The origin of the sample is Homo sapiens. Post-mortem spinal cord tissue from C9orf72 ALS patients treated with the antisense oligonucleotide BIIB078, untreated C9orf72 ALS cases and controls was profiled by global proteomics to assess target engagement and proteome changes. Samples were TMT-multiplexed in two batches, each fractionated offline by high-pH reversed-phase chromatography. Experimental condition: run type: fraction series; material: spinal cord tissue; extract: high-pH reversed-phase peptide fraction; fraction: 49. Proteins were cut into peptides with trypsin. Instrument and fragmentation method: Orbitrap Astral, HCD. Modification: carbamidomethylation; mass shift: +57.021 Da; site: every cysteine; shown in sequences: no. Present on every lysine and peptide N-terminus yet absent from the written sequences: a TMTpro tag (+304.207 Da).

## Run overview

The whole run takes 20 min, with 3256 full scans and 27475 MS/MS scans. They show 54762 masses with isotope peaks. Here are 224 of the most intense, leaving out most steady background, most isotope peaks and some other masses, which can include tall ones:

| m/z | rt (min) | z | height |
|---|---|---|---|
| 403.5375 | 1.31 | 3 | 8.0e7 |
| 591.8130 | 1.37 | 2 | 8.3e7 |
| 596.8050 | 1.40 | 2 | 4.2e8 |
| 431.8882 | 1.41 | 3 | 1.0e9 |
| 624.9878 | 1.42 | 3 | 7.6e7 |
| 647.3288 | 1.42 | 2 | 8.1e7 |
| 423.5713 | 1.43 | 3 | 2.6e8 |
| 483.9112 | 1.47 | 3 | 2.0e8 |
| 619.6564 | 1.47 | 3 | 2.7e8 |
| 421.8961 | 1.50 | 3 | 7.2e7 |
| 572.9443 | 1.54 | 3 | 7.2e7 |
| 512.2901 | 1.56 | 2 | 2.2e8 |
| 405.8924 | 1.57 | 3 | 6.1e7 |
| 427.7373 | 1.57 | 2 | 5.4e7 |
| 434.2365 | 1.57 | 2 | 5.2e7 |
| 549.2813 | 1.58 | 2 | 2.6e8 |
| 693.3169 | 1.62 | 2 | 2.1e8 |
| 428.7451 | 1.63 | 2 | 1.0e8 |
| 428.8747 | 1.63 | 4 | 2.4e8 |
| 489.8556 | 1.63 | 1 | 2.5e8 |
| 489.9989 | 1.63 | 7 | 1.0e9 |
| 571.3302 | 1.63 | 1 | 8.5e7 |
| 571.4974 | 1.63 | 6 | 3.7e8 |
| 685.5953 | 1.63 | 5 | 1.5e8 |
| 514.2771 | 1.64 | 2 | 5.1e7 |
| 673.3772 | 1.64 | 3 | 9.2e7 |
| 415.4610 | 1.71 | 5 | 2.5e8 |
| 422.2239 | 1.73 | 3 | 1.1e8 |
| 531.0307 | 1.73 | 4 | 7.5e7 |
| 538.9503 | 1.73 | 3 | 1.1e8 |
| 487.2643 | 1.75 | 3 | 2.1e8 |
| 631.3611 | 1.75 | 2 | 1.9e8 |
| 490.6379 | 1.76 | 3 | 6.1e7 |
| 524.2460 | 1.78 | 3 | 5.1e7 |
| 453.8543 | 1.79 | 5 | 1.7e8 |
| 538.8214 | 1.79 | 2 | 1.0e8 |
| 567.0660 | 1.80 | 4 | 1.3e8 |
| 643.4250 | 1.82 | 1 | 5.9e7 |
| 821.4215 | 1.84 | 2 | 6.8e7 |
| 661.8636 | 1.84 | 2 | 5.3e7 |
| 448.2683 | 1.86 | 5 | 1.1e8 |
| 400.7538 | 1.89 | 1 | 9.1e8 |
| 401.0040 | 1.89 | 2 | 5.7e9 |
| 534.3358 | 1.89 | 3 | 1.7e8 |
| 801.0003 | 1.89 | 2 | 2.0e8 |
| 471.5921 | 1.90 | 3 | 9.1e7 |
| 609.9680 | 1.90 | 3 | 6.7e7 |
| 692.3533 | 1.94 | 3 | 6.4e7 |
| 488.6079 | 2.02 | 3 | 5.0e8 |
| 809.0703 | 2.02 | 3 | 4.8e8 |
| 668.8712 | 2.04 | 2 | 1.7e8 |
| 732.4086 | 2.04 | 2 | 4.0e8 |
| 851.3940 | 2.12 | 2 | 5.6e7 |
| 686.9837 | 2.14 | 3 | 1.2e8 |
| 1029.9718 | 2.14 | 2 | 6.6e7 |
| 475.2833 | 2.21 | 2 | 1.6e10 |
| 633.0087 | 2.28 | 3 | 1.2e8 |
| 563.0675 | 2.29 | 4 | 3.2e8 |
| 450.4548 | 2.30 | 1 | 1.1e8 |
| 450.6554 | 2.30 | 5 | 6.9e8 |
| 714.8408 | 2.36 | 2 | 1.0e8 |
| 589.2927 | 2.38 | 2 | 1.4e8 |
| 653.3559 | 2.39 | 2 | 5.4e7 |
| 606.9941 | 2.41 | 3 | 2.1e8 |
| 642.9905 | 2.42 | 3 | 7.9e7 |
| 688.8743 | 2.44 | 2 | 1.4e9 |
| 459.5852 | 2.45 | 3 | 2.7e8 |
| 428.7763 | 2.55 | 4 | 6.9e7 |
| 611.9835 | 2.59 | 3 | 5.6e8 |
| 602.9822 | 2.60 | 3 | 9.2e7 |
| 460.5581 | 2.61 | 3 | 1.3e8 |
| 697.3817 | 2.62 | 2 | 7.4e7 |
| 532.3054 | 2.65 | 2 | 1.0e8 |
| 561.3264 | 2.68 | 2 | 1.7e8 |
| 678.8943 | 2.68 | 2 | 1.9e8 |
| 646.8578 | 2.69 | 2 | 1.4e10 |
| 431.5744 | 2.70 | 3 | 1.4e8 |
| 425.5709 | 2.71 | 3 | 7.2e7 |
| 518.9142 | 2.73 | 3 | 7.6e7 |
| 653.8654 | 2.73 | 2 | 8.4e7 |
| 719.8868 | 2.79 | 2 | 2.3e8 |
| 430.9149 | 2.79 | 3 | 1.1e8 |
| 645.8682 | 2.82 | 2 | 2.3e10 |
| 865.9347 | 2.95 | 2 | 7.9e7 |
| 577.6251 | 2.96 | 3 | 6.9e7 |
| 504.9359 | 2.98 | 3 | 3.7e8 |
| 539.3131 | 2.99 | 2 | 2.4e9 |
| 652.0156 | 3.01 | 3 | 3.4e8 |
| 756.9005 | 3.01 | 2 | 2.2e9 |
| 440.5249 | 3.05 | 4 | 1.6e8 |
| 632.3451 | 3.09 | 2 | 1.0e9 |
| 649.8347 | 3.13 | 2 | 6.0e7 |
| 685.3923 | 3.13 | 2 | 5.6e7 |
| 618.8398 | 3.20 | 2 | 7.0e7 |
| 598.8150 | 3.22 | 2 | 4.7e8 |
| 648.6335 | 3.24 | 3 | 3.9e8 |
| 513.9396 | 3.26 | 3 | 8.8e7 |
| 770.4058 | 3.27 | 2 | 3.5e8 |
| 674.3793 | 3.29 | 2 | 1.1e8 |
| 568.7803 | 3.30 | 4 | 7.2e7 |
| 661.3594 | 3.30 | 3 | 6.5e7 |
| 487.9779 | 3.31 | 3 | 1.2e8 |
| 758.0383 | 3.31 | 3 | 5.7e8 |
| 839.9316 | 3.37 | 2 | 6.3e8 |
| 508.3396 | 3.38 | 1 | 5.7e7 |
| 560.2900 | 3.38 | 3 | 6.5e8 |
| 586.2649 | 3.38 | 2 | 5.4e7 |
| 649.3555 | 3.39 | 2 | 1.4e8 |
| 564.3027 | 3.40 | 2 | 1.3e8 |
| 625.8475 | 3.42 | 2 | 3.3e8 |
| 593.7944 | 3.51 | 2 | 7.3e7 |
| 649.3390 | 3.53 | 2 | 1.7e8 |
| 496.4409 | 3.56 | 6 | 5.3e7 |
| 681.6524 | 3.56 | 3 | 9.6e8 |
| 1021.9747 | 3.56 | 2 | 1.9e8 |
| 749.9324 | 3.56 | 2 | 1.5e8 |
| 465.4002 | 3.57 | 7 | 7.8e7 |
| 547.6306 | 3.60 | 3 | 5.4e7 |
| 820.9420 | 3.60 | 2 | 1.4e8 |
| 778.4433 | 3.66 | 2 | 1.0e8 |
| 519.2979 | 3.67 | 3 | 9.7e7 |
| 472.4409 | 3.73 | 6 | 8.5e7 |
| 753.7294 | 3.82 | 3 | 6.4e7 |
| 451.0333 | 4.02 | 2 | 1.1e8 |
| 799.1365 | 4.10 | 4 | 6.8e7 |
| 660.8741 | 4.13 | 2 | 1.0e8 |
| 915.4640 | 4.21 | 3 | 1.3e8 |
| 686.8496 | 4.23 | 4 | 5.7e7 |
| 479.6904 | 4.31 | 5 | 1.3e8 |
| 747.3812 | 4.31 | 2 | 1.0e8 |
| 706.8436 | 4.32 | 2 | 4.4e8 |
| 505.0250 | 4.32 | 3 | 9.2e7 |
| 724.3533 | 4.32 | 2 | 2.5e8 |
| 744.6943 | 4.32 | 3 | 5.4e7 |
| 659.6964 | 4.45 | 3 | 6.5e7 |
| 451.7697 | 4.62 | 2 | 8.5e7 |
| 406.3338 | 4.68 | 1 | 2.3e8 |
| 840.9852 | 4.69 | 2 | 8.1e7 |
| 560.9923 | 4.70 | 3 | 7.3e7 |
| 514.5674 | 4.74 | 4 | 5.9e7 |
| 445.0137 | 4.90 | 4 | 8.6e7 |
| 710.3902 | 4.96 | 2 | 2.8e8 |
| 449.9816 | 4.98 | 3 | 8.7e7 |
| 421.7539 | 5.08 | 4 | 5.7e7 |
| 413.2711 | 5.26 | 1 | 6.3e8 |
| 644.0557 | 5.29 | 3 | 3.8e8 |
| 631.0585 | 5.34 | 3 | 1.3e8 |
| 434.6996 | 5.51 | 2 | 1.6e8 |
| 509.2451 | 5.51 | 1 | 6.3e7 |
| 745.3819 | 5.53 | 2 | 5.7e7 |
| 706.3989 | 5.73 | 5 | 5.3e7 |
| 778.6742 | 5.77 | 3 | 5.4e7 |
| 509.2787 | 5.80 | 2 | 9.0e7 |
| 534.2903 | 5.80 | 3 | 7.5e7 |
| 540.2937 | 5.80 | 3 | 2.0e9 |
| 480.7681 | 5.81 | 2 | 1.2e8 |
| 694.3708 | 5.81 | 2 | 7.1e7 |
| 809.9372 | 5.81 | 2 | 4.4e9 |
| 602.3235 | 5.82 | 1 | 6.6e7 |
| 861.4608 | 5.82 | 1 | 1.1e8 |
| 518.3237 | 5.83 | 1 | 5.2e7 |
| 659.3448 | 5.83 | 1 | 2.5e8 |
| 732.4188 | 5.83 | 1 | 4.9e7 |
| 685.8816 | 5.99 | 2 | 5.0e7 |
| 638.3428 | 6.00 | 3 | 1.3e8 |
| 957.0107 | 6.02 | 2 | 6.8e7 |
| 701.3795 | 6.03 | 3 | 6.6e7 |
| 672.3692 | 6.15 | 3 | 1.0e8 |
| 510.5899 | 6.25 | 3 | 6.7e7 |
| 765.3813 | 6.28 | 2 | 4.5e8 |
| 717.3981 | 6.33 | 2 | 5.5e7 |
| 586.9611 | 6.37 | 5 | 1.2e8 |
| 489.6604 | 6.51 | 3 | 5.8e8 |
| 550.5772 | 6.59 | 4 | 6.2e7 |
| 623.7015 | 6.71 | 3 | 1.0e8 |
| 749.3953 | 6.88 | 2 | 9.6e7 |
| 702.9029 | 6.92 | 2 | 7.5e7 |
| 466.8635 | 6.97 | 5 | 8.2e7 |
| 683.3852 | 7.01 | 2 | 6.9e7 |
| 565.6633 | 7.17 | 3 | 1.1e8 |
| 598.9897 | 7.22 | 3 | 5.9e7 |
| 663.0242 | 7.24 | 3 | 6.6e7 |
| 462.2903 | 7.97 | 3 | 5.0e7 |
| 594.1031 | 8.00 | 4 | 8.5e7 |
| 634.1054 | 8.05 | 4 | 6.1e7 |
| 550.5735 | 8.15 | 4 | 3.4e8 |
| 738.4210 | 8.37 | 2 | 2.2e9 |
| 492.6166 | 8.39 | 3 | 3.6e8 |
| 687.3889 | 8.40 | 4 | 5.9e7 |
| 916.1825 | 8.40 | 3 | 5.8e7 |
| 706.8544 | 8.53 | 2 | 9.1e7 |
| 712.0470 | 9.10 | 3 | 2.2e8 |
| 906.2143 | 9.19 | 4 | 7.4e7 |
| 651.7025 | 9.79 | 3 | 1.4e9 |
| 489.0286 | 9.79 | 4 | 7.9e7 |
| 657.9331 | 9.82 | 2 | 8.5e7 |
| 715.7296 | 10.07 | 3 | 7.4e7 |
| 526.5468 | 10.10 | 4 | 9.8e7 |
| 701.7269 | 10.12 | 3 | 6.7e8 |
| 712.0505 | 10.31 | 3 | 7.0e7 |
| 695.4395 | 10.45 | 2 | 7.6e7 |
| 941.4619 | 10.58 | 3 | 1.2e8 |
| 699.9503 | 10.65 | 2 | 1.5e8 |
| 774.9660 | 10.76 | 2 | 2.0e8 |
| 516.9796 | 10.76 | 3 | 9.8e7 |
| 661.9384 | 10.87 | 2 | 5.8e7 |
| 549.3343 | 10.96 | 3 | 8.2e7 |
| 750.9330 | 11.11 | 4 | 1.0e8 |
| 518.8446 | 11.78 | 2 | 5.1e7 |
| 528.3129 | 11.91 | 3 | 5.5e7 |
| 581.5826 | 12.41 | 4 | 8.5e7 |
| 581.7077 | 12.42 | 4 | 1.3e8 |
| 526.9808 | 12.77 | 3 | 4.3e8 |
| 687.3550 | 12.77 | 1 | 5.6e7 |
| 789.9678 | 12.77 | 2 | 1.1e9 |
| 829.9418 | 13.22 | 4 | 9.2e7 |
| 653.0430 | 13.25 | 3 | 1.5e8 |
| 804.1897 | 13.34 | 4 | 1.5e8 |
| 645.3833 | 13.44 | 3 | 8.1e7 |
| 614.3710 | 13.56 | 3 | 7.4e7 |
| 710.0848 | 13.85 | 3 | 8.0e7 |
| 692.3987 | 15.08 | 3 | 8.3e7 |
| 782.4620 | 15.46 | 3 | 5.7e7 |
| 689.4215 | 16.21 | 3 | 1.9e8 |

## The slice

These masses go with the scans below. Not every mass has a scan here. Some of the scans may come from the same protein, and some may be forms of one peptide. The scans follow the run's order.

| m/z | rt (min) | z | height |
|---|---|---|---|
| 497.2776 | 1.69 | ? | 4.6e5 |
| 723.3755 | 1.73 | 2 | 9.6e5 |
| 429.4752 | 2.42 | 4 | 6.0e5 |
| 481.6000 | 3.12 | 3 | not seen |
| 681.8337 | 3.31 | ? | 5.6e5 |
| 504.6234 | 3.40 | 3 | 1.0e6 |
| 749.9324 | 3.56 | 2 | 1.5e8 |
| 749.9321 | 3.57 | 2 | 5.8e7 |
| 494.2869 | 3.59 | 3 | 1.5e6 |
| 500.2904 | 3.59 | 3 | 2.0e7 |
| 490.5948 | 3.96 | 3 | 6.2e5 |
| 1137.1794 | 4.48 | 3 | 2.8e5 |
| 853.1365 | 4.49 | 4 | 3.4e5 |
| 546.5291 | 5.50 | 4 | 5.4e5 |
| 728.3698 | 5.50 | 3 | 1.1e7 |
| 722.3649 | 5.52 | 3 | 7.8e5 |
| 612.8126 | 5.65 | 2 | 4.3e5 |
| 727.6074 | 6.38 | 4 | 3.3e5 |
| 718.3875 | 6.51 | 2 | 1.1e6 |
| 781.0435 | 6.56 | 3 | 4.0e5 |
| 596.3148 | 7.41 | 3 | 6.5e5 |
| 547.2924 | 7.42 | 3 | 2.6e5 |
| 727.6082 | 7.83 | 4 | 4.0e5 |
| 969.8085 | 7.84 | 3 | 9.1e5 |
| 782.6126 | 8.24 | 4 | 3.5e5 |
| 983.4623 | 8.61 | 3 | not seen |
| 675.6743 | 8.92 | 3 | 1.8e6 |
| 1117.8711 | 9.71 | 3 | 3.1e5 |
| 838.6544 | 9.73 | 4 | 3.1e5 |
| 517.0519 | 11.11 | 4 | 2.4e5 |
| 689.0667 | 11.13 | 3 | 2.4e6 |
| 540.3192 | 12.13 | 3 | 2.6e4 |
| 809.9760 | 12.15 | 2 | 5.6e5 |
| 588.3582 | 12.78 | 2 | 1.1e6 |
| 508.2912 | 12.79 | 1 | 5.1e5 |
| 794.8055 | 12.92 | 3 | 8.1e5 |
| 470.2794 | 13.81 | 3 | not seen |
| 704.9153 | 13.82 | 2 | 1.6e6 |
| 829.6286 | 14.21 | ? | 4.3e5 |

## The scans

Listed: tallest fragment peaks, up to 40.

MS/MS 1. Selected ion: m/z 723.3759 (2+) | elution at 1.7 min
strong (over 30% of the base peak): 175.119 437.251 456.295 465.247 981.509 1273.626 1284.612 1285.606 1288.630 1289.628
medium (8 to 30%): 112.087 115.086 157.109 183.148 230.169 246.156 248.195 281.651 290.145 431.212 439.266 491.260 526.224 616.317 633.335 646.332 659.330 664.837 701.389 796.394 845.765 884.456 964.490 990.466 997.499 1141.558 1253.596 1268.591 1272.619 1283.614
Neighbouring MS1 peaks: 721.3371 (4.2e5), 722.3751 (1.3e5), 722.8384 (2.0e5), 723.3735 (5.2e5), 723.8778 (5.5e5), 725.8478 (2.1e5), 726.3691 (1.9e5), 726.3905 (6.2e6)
Suggested sequence: CPANNEPIAR (firm, 99%)
Annotated peaks:
y1 175.12
y2 246.16
y4 456.30
y8 884.46
y9 981.51
y9 2+ 491.26
b1 465.25
b3 633.34
b6 990.47
y1-H2O 157.11
y4-NH3 439.27
y7-NH3 796.39
y9-NH3 964.49
a1 437.25
internal PANNE 526.22
imm(R-NH3) 112.09

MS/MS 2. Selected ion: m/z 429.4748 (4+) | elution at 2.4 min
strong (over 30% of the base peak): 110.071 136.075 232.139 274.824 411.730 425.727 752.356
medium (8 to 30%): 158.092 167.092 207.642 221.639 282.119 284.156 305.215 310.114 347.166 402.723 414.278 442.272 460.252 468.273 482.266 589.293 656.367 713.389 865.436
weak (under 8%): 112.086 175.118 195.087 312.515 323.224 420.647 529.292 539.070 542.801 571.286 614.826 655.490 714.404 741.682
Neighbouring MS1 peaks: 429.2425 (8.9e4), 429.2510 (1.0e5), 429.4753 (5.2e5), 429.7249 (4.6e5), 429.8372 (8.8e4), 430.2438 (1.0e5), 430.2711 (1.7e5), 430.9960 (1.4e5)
Suggested sequence: HVDGHLYELDGR (firm, 99%)
Annotated peaks:
y1 175.12
y2 232.14
y3 347.17
y4 460.25
y5 589.29
y6 752.36
y7 865.44
b1 442.27
b1 2+ 221.64
b3 656.37
b4 713.39
b5 2+ 425.73
b5 3+ 284.16
b6 2+ 482.27
y1-NH3 158.09
y5-H2O 571.29
a1 414.28
internal GH-CO 167.09
internal GH 195.09
internal DGH 310.11
imm(H) 110.07
imm(R-NH3) 112.09
imm(Y) 136.08
cleaved tag 305.22

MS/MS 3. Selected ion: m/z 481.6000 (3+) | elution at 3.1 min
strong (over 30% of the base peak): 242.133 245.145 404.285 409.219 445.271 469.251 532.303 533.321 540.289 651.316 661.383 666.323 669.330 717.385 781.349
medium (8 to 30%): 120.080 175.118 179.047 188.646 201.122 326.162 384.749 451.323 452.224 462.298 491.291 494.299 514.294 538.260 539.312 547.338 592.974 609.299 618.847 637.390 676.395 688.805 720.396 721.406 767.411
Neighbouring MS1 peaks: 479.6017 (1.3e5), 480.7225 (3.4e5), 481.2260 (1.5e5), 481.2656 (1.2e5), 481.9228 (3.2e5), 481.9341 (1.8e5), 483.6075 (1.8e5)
Suggested sequence: VEQIEAGT(-h2o)PGR (good, 85%)
Annotated peaks:
y1 175.12
y5 469.25
y6 540.29
y7 669.33
b1 404.29
b2 533.32
b3 661.38
y5-NH3 452.22
y7-H2O 651.32
y7-H2O 2+ 326.16

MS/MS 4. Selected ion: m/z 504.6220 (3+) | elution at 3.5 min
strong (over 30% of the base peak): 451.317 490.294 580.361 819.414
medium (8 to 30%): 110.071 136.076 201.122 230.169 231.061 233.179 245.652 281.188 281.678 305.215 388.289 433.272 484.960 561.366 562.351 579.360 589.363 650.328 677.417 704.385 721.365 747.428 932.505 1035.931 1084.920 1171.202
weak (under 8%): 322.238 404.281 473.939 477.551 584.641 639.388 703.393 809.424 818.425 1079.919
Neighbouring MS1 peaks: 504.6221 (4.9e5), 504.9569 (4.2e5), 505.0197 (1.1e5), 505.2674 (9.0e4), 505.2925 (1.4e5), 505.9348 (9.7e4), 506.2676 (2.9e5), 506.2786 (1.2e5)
Suggested sequence: QGVDDIEK (firm, 99%)
Annotated peaks:
y1 451.32
y2 580.36
b1 433.27
b2 490.29
b3 589.36
b4 704.39
b5 819.41
b6 932.51
y2-H2O 562.35
y2-H2O 2+ 281.68
a3 561.37
internal DD 231.06
cleaved tag 305.22

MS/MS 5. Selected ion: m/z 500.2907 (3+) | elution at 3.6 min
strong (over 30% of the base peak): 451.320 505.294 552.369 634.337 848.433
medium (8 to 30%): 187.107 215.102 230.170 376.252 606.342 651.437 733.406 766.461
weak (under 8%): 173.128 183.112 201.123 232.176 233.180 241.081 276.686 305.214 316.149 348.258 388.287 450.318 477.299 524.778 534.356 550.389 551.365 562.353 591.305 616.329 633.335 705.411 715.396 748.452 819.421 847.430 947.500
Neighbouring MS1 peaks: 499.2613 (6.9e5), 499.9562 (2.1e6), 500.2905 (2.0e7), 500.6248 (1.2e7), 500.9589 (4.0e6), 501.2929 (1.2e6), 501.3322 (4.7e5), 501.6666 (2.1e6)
Suggested sequence: AEEVDVTK (firm, 99%)
Annotated peaks:
y1 451.32
y2 552.37
y2 2+ 276.69
y3 651.44
y4 766.46
b1 376.25
b2 505.29
b3 634.34
b4 733.41
b5 848.43
b6 947.50
y2-H2O 534.36
y4-H2O 748.45
b3-H2O 616.33
b4-H2O 715.40
a1 348.26
a2 477.30
a3 606.34
a4 705.41
internal VT-CO 173.13
internal VT-H2O 183.11
internal VD-CO 187.11
internal VT 201.12
internal VD 215.10
internal DVT 316.15
cleaved tag 305.21

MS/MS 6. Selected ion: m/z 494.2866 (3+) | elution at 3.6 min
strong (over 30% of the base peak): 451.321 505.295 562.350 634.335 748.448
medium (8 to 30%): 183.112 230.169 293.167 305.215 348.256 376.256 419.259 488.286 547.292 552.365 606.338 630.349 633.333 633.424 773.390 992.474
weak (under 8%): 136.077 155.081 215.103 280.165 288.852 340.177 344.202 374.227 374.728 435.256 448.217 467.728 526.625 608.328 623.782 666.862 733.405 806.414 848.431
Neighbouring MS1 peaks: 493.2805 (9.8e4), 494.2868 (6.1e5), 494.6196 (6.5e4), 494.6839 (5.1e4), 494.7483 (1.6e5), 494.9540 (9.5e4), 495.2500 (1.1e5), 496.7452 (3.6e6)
Relative to scan 5, the neutral mass is about 18.01 Da lighter. Recurring here: scan 5's b1, b2, b3, b4, b5 and y1. Moved by the same mass: that scan's y3 to 633.42, y4 to 748.45.
Suggested sequence: AEEVDVT(-h2o)K (tentative, 55%)
Annotated peaks:
y1 451.32
y3 633.42
y4 748.45
y4 2+ 374.73
b1 376.26
b2 505.30
b3 634.34
b4 733.41
b5 848.43
a1 348.26
a3 606.34
p-H2O 3+ 488.29
internal VT(-h2o) 183.11
internal VD 215.10
cleaved tag 305.22

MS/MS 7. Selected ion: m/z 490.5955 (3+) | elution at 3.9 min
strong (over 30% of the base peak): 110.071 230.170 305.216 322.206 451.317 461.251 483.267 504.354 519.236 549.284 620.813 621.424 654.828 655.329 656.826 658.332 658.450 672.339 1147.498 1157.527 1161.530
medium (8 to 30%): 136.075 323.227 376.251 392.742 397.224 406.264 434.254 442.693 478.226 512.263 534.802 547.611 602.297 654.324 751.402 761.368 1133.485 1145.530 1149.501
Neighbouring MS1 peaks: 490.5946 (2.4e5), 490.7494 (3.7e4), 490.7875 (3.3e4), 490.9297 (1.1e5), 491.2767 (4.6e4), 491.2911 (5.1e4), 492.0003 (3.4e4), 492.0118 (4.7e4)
Suggested sequence: no confident match

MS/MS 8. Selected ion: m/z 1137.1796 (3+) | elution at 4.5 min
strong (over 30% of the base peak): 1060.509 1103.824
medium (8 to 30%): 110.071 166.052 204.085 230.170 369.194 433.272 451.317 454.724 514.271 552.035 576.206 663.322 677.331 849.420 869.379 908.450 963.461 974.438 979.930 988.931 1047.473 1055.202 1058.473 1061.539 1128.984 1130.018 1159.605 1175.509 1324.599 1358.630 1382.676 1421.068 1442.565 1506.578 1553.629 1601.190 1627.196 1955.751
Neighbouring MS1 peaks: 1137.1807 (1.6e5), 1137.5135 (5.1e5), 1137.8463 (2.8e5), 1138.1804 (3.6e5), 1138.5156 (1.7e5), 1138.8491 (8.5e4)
Suggested sequence: QVCTDINECETGQHNCVPNSVCINTR (good, 90%)
Annotated peaks:
y5 663.32
y7 849.42
y8 963.46
y9 1060.51
y10 1159.61
b1 433.27
b5 908.45
b14 2+ 988.93
b17 2+ 1175.51
b20 2+ 1324.60
y19-H2O 2+ 1128.98
b14-H2O 2+ 979.93
imm(H) 110.07

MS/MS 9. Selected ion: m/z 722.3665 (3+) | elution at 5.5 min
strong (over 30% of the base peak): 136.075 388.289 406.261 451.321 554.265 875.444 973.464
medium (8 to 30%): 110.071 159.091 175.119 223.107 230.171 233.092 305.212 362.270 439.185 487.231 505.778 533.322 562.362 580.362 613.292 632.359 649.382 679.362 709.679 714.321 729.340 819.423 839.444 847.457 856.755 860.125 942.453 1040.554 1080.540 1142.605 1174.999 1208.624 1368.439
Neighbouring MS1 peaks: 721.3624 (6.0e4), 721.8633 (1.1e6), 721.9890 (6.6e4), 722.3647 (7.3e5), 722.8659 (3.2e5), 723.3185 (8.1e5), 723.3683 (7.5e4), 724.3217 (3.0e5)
Suggested sequence: TPEEGGYSYDIS(-h2o)EK (fair, 80%); else TPEEGGYSYDISE(-h2o)K (speculative, 5%)
Annotated peaks (top candidate):
y1 451.32
y2 580.36
y3 649.38
y6 1040.55
b1 406.26
b3 632.36
b6 875.44
imm(Y) 136.08
cleaved tag 305.21

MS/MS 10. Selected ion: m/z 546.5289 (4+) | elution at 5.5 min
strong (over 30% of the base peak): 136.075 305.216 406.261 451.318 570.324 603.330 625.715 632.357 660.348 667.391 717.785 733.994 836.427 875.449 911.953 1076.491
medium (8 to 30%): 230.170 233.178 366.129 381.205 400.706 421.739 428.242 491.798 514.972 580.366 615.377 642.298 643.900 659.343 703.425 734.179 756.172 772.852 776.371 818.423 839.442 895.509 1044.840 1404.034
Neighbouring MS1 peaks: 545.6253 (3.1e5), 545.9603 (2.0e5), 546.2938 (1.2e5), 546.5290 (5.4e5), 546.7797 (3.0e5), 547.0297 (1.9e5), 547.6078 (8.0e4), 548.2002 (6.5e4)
Suggested sequence: TPEEGGYSYDISEK (firm, 99%)
Annotated peaks:
y1 451.32
y2 580.37
y3 667.39
y5 895.51
y11 2+ 776.37
b1 406.26
b3 632.36
b5 818.42
b6 875.45
internal SYD 366.13
imm(Y) 136.08
cleaved tag 305.22

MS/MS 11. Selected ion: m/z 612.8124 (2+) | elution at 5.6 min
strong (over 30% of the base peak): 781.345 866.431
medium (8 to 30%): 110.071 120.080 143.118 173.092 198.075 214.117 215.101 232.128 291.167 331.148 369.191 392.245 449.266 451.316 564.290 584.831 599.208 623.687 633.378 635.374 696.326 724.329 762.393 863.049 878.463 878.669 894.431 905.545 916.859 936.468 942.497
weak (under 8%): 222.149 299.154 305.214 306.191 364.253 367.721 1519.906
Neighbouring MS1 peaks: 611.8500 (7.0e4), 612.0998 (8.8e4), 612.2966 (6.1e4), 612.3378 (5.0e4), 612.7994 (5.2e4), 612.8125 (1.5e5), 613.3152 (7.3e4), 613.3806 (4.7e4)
Suggested sequence: GSDCGIVNV (firm, 98%)
Annotated peaks:
y2 232.13
b2 449.27
b3 564.29
b4 724.33
b5 781.35
b6 894.43
y2-H2O 214.12
y2-NH3 215.10
a4 696.33
a6 866.43
cleaved tag 305.21

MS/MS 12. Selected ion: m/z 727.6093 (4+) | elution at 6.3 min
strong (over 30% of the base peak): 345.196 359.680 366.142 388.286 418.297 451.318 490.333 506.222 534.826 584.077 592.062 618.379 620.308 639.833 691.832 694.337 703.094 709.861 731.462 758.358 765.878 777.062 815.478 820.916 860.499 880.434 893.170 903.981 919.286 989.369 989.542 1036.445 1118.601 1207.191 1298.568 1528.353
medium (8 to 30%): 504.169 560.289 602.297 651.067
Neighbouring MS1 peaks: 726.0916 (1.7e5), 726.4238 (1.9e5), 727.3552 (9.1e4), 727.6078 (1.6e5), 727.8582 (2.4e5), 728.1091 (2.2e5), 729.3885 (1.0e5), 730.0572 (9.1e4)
Suggested sequence: IAELEEEQSQGSTTNSDWM(ox)K (good, 90%)
Annotated peaks:
y1 451.32
b1 418.30
b3 618.38
b4 731.46
b5 860.50
b6 989.54
b7 1118.60

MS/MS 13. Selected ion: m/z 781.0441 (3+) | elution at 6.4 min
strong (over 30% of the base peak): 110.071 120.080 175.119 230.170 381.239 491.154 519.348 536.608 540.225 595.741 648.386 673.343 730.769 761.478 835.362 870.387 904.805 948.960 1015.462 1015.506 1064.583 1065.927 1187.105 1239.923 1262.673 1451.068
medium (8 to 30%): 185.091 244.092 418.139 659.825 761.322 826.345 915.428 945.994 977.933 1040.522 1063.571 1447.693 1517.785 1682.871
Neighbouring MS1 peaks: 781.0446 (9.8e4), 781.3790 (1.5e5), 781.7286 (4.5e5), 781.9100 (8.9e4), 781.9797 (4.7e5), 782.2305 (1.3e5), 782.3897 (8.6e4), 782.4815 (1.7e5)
Suggested sequence: TIEISSEPTPM(ox)DEMSTPR (fair, 70%); else TIEISSEPTP(ox)MDEMSTPR (speculative, 10%); else TIEISSEPTPMDEM(ox)STPR (speculative, 5%)
Annotated peaks (top candidate):
y1 175.12
y7 835.36
y9 2+ 540.23
b2 519.35
b3 648.39
b4 761.48
b7 1064.58
b9 1262.67

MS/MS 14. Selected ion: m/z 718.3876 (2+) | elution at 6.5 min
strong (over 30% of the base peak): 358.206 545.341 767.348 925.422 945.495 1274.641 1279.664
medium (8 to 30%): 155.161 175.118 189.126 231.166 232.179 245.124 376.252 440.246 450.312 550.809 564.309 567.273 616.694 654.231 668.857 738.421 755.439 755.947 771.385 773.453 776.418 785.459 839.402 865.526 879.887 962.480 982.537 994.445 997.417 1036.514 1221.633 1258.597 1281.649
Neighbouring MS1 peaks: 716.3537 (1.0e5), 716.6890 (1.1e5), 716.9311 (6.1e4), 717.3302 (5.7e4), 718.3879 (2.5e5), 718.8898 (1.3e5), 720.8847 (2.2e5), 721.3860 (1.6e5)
Suggested sequence: ADGDLDAVLSR (firm, 99%)
Annotated peaks:
y1 175.12
y5 545.34
y7 773.45
y9 945.50
b1 376.25
b5 776.42
b7 962.48
y2-NH3 245.12
y3-NH3 358.21
y7-H2O 755.44

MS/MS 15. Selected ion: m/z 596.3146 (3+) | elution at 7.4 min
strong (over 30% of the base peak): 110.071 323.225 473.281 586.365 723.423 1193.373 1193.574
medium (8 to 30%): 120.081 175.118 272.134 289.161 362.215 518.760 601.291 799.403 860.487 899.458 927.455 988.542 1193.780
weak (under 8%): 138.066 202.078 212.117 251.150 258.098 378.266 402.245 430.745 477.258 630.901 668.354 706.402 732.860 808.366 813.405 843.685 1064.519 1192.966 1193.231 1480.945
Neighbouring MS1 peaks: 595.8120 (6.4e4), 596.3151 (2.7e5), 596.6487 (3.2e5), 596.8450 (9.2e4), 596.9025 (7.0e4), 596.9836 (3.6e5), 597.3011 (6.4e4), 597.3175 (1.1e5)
Suggested sequence: FDTMQHHLALNR (firm, 99%)
Annotated peaks:
y1 175.12
y2 289.16
y3 402.25
y4 473.28
y5 586.37
y6 723.42
y6 2+ 362.22
y7 860.49
y7 2+ 430.75
y8 988.54
b3 668.35
b4 799.40
b5 927.46
b6 1064.52
b7 2+ 601.29
y2-NH3 272.13
y6-NH3 706.40
a5 899.46
internal HL 251.15
imm(H) 110.07
imm(F) 120.08

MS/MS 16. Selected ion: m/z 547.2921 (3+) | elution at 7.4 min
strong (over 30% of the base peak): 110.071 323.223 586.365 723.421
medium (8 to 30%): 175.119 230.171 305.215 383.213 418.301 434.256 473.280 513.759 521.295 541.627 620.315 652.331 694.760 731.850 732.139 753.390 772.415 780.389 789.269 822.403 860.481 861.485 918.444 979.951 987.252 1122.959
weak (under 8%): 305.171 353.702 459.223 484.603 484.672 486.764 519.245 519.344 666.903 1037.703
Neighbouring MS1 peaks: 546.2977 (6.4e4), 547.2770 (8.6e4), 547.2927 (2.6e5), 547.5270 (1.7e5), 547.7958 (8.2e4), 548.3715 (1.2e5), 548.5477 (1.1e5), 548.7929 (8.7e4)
Compared with scan 15, the neutral mass is about 147.07 Da lighter. The two peak together, so the shorter may have broken off the longer in the ion source. Recurring here: scan 15's y1, y4, y5, y6 and y7. Shifted by that mass: scan 15's b3 to 521.30 (b2 here), b4 to 652.33 (b3 here), b5 to 780.39 (b4 here).
Suggested sequence: DTMQHHLALNR (firm, 99%)
Annotated peaks:
y1 175.12
y4 473.28
y5 586.37
y6 723.42
y7 860.48
b2 521.30
b3 652.33
b4 780.39
b5 2+ 459.22
y6-NH3 2+ 353.70
b6-NH3 2+ 519.25
p-NH3 3+ 541.63
imm(H) 110.07
cleaved tag 305.22
y7 M+1 861.49

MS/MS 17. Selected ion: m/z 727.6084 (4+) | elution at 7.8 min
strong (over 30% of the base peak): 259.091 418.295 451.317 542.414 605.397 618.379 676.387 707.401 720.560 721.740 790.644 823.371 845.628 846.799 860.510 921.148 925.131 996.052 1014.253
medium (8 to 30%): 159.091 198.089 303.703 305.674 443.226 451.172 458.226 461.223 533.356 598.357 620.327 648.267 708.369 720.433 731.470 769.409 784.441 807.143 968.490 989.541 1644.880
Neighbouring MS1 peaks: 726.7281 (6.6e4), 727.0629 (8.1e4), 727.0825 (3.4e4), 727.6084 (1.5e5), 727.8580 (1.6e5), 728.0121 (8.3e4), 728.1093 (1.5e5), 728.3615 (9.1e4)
The same precursor as scan 12. Shared peaks include that scan's b1, b3, b4, b5, b6 and y1.
Suggested sequence: IAELEEEQSQGSTTNSDWM(ox)K (good, 90%)
Annotated peaks:
y1 451.32
y2 598.36
y3 784.44
b1 418.30
b3 618.38
b4 731.47
b5 860.51
b6 989.54
y3-CH4SO 720.43
y5-H2O 968.49
imm(W) 159.09

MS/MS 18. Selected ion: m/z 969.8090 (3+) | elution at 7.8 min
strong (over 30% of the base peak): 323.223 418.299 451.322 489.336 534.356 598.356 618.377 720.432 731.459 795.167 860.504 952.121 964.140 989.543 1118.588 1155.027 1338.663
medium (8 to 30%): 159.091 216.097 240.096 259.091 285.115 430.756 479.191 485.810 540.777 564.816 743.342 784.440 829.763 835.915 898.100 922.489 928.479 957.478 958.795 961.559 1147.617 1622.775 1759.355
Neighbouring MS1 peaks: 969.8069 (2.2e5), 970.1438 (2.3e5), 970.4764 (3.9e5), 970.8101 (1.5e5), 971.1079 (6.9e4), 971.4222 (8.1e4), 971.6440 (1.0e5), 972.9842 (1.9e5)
The same neutral mass as scan 17, in a different charge state and at about the same time. Recurring here: scan 17's b1, b3, b4, b5, b6, y1, y2 and y3.
Suggested sequence: IAELEEEQSQGSTTNSDWM(ox)K (firm, 99%)
Annotated peaks:
y1 451.32
y2 598.36
y3 784.44
b1 418.30
b2 489.34
b3 618.38
b4 731.46
b5 860.50
b6 989.54
b7 1118.59
y2-CH4SO 534.36
y3-CH4SO 720.43
a6 961.56
p-NH3 3+ 964.14
internal QS 216.10
internal EE 259.09
imm(W) 159.09

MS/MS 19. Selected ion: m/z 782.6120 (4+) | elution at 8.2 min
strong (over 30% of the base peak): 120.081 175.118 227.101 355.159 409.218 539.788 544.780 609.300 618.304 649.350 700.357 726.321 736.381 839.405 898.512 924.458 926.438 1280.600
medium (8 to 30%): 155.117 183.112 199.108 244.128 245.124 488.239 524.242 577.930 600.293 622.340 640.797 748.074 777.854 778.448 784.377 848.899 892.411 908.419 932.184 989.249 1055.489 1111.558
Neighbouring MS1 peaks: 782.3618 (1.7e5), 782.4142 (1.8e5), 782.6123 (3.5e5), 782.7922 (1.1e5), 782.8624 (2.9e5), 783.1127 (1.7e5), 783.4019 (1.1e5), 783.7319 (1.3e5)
Suggested sequence: SEQSSM(ox)SIEFGQESPEQSLAMDFSR (good, 90%)
Annotated peaks:
y1 175.12
y3 409.22
y4 524.24
y6 726.32
y7 839.41
y8 926.44
y11 1280.60
y11 2+ 640.80
b3 649.35
b4 736.38
y2-NH3 245.12
y8-H2O 908.42
internal PE-CO 199.11
internal PE 227.10
internal PEQ 355.16
imm(F) 120.08

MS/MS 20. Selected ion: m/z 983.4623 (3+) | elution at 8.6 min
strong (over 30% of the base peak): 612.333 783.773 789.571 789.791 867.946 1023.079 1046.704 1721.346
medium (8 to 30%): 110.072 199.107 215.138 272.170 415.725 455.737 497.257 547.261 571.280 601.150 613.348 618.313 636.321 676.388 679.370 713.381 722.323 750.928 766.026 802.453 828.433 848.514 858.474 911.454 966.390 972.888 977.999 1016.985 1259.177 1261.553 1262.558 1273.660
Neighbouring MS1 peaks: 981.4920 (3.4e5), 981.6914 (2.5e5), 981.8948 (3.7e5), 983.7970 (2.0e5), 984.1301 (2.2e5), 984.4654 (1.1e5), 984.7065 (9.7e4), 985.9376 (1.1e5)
Suggested sequence: SGYTQSTIEISSEPTPMDEMSTPR (tentative, 60%)
Annotated peaks:
y2 272.17
y8 966.39
y11 1261.55
b3 612.33
b4 713.38
b6-NH3 911.45
y11 M+1 1262.56

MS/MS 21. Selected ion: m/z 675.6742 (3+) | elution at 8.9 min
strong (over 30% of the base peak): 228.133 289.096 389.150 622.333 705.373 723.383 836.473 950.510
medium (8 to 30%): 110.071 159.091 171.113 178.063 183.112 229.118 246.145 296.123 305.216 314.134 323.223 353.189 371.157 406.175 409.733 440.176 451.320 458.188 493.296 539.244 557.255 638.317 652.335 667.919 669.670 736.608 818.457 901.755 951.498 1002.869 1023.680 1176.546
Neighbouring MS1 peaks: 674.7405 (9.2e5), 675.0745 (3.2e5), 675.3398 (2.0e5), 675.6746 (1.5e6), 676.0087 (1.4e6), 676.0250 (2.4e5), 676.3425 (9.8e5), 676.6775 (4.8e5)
Suggested sequence: TSETINPTDGSVICQV (firm, 99%)
Annotated peaks:
y2 246.15
y3 406.18
b2 493.30
b3 622.33
b4 723.38
b5 836.47
b6 950.51
y2-H2O 228.13
y2-NH3 229.12
y3-NH3 389.15
b5-H2O 818.46
p-H2O 3+ 669.67
internal CQ 289.10
internal PTD-H2O 296.12
internal PTD 314.13
internal PTDG 371.16
internal PTDGS 458.19
internal PTDGSV 557.26
cleaved tag 305.22

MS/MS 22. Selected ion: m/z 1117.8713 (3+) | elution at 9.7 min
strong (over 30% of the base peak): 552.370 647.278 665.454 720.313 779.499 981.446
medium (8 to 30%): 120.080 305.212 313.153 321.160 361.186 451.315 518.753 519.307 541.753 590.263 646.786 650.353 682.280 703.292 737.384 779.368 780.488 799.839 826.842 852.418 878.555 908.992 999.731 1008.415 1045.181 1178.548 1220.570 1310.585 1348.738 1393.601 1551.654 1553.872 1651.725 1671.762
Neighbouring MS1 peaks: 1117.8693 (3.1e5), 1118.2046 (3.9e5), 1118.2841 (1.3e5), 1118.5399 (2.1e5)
Suggested sequence: DVMSDETNNEETESPSQEFVNITK (firm, 99%)
Annotated peaks:
y1 451.32
y2 552.37
y3 665.45
y4 779.50
y5 878.56
y11 1553.87
b2 519.31
b3 650.35
b4 737.38
b5 852.42
b6 981.45
b9 1310.59
b8-H2O 1178.55
b11-NH3 1551.65
b12-H2O 1651.73
internal PSQ 313.15
internal FVN 361.19
imm(F) 120.08
cleaved tag 305.21

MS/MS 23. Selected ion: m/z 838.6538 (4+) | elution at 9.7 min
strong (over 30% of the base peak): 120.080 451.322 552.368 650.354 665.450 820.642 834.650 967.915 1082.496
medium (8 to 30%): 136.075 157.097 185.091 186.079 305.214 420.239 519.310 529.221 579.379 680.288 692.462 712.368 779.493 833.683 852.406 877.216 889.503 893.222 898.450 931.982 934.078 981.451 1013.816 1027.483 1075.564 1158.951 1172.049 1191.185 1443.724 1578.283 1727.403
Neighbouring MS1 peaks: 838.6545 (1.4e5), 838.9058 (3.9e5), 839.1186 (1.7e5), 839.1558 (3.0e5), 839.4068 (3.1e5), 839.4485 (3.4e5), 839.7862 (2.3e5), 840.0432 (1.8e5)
The same neutral mass as scan 22, in a different charge state and at about the same time. Shared peaks include scan 22's b2, b3, b5, b6, y1, y2, y3 and y4.
Suggested sequence: DVMSDETNNEETESPSQEFVNITK (good, 90%)
Annotated peaks:
y1 451.32
y2 552.37
y3 665.45
y4 779.49
b1 420.24
b2 519.31
b3 650.35
b5 852.41
b6 981.45
b7 1082.50
internal SP-CO 157.10
internal SP 185.09
imm(F) 120.08
cleaved tag 305.21

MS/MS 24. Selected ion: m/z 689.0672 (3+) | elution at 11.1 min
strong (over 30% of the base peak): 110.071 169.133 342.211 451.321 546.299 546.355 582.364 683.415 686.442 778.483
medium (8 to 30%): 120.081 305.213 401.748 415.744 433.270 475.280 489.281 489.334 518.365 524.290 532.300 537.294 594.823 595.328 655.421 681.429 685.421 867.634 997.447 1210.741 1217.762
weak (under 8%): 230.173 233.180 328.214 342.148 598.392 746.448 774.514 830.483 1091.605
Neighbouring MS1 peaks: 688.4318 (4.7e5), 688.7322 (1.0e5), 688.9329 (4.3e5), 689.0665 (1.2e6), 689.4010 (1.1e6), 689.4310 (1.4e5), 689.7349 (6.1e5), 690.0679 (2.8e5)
Suggested sequence: AGLHFFNPVPVMK (firm, 99%)
Annotated peaks:
y1 451.32
y2 582.36
y3 681.43
y4 778.48
b2 433.27
b3 546.36
b4 683.42
b4 2+ 342.21
b5 830.48
b5 2+ 415.74
b6 2+ 489.28
b7 1091.61
b7 2+ 546.30
b8 2+ 594.82
b7-H2O 2+ 537.29
a3 518.37
a4 655.42
internal PVPVM 524.29
imm(H) 110.07
imm(F) 120.08
cleaved tag 305.21
b8 2+ M+1 595.33

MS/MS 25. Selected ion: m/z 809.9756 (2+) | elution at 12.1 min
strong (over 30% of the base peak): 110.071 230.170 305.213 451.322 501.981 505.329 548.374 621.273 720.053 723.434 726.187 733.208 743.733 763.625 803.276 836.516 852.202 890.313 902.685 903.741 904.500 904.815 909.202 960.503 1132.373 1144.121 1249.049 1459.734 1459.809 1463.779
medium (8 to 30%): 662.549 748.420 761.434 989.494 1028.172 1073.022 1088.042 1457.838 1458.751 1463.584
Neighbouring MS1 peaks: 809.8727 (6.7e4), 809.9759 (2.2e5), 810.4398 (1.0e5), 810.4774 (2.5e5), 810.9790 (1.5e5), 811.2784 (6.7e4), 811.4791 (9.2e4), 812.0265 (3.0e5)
Suggested sequence: LSAFLSNMK (good, 90%)
Annotated peaks:
y1 451.32
b2 505.33
b4 723.43
b5 836.52
a3 548.37
cleaved tag 305.21

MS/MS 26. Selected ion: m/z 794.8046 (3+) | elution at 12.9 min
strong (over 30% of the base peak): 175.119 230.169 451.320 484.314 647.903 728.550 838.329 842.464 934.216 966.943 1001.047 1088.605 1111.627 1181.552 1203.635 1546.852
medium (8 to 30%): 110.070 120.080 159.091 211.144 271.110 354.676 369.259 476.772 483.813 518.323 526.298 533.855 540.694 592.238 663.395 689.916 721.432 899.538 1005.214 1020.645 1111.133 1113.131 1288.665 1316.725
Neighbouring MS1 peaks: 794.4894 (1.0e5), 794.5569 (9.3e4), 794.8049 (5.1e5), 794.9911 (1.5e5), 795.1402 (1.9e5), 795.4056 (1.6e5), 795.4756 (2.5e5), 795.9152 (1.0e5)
Suggested sequence: KVMVLDFVTPTPLGTR (firm, 99%)
Annotated peaks:
y1 175.12
y8 842.46
y10 1088.61
y11 1203.64
y12 1316.73
y14 1546.85
b1 2+ 369.26
b3 2+ 484.31
b4 2+ 533.86
b6 2+ 647.90
b7 2+ 721.43
y5-NH3 526.30
imm(F) 120.08

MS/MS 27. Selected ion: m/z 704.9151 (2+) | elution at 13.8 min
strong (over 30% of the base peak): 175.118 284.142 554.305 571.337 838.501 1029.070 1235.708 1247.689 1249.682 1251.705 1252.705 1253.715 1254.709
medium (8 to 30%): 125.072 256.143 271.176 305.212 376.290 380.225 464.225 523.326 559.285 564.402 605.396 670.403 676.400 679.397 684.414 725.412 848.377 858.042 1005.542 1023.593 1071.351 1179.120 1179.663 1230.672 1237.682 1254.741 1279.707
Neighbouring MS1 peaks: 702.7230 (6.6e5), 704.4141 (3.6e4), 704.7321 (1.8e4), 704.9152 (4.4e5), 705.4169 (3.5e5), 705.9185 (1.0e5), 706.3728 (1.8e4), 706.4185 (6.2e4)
Suggested sequence: VSSFLPWIR (firm, 99%)
Annotated peaks:
y1 175.12
y4 571.34
y5 684.41
y8 1005.54
b4 725.41
b5 838.50
y2-NH3 271.18
y4-NH3 554.31
a1 376.29
cleaved tag 305.21

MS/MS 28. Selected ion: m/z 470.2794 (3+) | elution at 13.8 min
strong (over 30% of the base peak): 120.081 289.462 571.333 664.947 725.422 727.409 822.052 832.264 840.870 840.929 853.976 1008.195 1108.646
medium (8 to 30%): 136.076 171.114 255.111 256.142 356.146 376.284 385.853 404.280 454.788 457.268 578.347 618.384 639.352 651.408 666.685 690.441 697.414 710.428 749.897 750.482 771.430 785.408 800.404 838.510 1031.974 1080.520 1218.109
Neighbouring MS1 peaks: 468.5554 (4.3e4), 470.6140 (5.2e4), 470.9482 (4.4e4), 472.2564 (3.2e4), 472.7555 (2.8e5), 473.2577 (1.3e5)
The same neutral mass as scan 27, at another charge and at about the same time. Shared peaks include scan 27's b4, b5 and y4.
Suggested sequence: VSSFLPWIR (good, 90%)
Annotated peaks:
y4 571.33
b1 404.28
b3 578.35
b4 725.42
b5 838.51
a1 376.28
imm(F) 120.08

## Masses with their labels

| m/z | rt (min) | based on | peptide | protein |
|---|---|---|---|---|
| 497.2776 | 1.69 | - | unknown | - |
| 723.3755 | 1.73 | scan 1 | CPANNEPIAR | ALDH7A1 |
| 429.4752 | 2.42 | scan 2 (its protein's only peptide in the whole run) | HVDGHLYELDGR | UCHL3 (rests on one peptide) |
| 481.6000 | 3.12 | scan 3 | VEQIEAGT(-h2o)PGR | TXNRD1 |
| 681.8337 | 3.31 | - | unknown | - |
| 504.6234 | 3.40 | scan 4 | QGVDDIEK | MAP1B |
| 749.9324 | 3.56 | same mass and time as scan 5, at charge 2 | AEEVDVTK | MAP1B |
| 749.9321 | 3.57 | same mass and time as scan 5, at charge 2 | AEEVDVTK | MAP1B |
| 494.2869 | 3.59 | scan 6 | AEEVDVT(-h2o)K (uncertain) | MAP1B, if the peptide is right |
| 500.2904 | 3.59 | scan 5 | AEEVDVTK | MAP1B |
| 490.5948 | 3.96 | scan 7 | unknown | - |
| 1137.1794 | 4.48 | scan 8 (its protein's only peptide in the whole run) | QVCTDINECETGQHNCVPNSVCINTR | COMP (rests on one peptide) |
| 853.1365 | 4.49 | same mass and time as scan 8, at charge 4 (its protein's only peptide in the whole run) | QVCTDINECETGQHNCVPNSVCINTR | COMP (rests on one peptide) |
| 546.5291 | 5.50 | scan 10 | TPEEGGYSYDISEK | MAP1B |
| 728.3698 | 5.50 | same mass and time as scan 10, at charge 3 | TPEEGGYSYDISEK | MAP1B |
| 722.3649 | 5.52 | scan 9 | TPEEGGYSYDIS(-h2o)EK (site uncertain) | MAP1B |
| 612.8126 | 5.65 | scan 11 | GSDCGIVNV | ALDH7A1 |
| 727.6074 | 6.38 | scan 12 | IAELEEEQSQGSTTNSDWM(ox)K | MAP1B |
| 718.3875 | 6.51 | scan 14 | ADGDLDAVLSR | ALDH1L1 |
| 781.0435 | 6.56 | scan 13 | TIEISSEPTPM(ox)DEMSTPR (site uncertain) | MAP1B |
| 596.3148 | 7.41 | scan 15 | FDTMQHHLALNR | MAP1B |
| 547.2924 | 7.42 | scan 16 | DTMQHHLALNR | MAP1B |
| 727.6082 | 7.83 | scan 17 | IAELEEEQSQGSTTNSDWM(ox)K | MAP1B |
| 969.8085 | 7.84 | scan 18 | IAELEEEQSQGSTTNSDWM(ox)K | MAP1B |
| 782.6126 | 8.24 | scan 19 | SEQSSM(ox)SIEFGQESPEQSLAMDFSR | MAP1B |
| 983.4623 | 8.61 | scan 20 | SGYTQSTIEISSEPTPMDEMSTPR (uncertain) | MAP1B, if the peptide is right |
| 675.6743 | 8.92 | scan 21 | TSETINPTDGSVICQV | ALDH1L1 |
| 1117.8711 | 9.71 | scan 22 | DVMSDETNNEETESPSQEFVNITK | MAP1B |
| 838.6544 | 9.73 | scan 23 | DVMSDETNNEETESPSQEFVNITK | MAP1B |
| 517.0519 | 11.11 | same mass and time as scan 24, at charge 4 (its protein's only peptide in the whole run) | AGLHFFNPVPVMK | HADH (rests on one peptide) |
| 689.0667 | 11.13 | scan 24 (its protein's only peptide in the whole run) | AGLHFFNPVPVMK | HADH (rests on one peptide) |
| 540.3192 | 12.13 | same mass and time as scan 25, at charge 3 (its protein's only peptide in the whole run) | LSAFLSNMK | FAAH (rests on one peptide) |
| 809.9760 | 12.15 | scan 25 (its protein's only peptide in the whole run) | LSAFLSNMK | FAAH (rests on one peptide) |
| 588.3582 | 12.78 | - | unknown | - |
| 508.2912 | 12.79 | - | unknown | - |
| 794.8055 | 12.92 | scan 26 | KVMVLDFVTPTPLGTR | TXNRD1 |
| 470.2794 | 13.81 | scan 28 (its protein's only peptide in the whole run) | VSSFLPWIR | CTSG (rests on one peptide) |
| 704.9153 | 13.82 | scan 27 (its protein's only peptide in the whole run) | VSSFLPWIR | CTSG (rests on one peptide) |
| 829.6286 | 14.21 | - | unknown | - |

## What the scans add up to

- Scans 1 and 11: 2 peptides of Alpha-aminoadipic semialdehyde dehydrogenase (ALDH7A1, P49419). These scans cover residues 70-79 and 475-483 of its 539 residues.
- Scans 3 and 26: 2 peptides of Thioredoxin reductase 1, cytoplasmic (TXNRD1, Q16881). These scans cover residues 187-202 and 406-416 of its 649 residues.
- Scans 4, 5, 9, 10, 12, 13, 15, 16, 17, 18, 19, 22 and 23: 9 peptides of Microtubule-associated protein 1B (MAP1B, P46821). These scans cover residues 328-347, 845-852, 918-925, 1123-1164, 1640-1664, 1838-1849 and 1949-1962 of its 2468 residues. Scans 6 and 20 may belong here too.
- Scans 14 and 21: 2 peptides of Cytosolic 10-formyltetrahydrofolate dehydrogenase (ALDH1L1, O75891). These scans cover residues 438-453 and 816-826 of its 902 residues.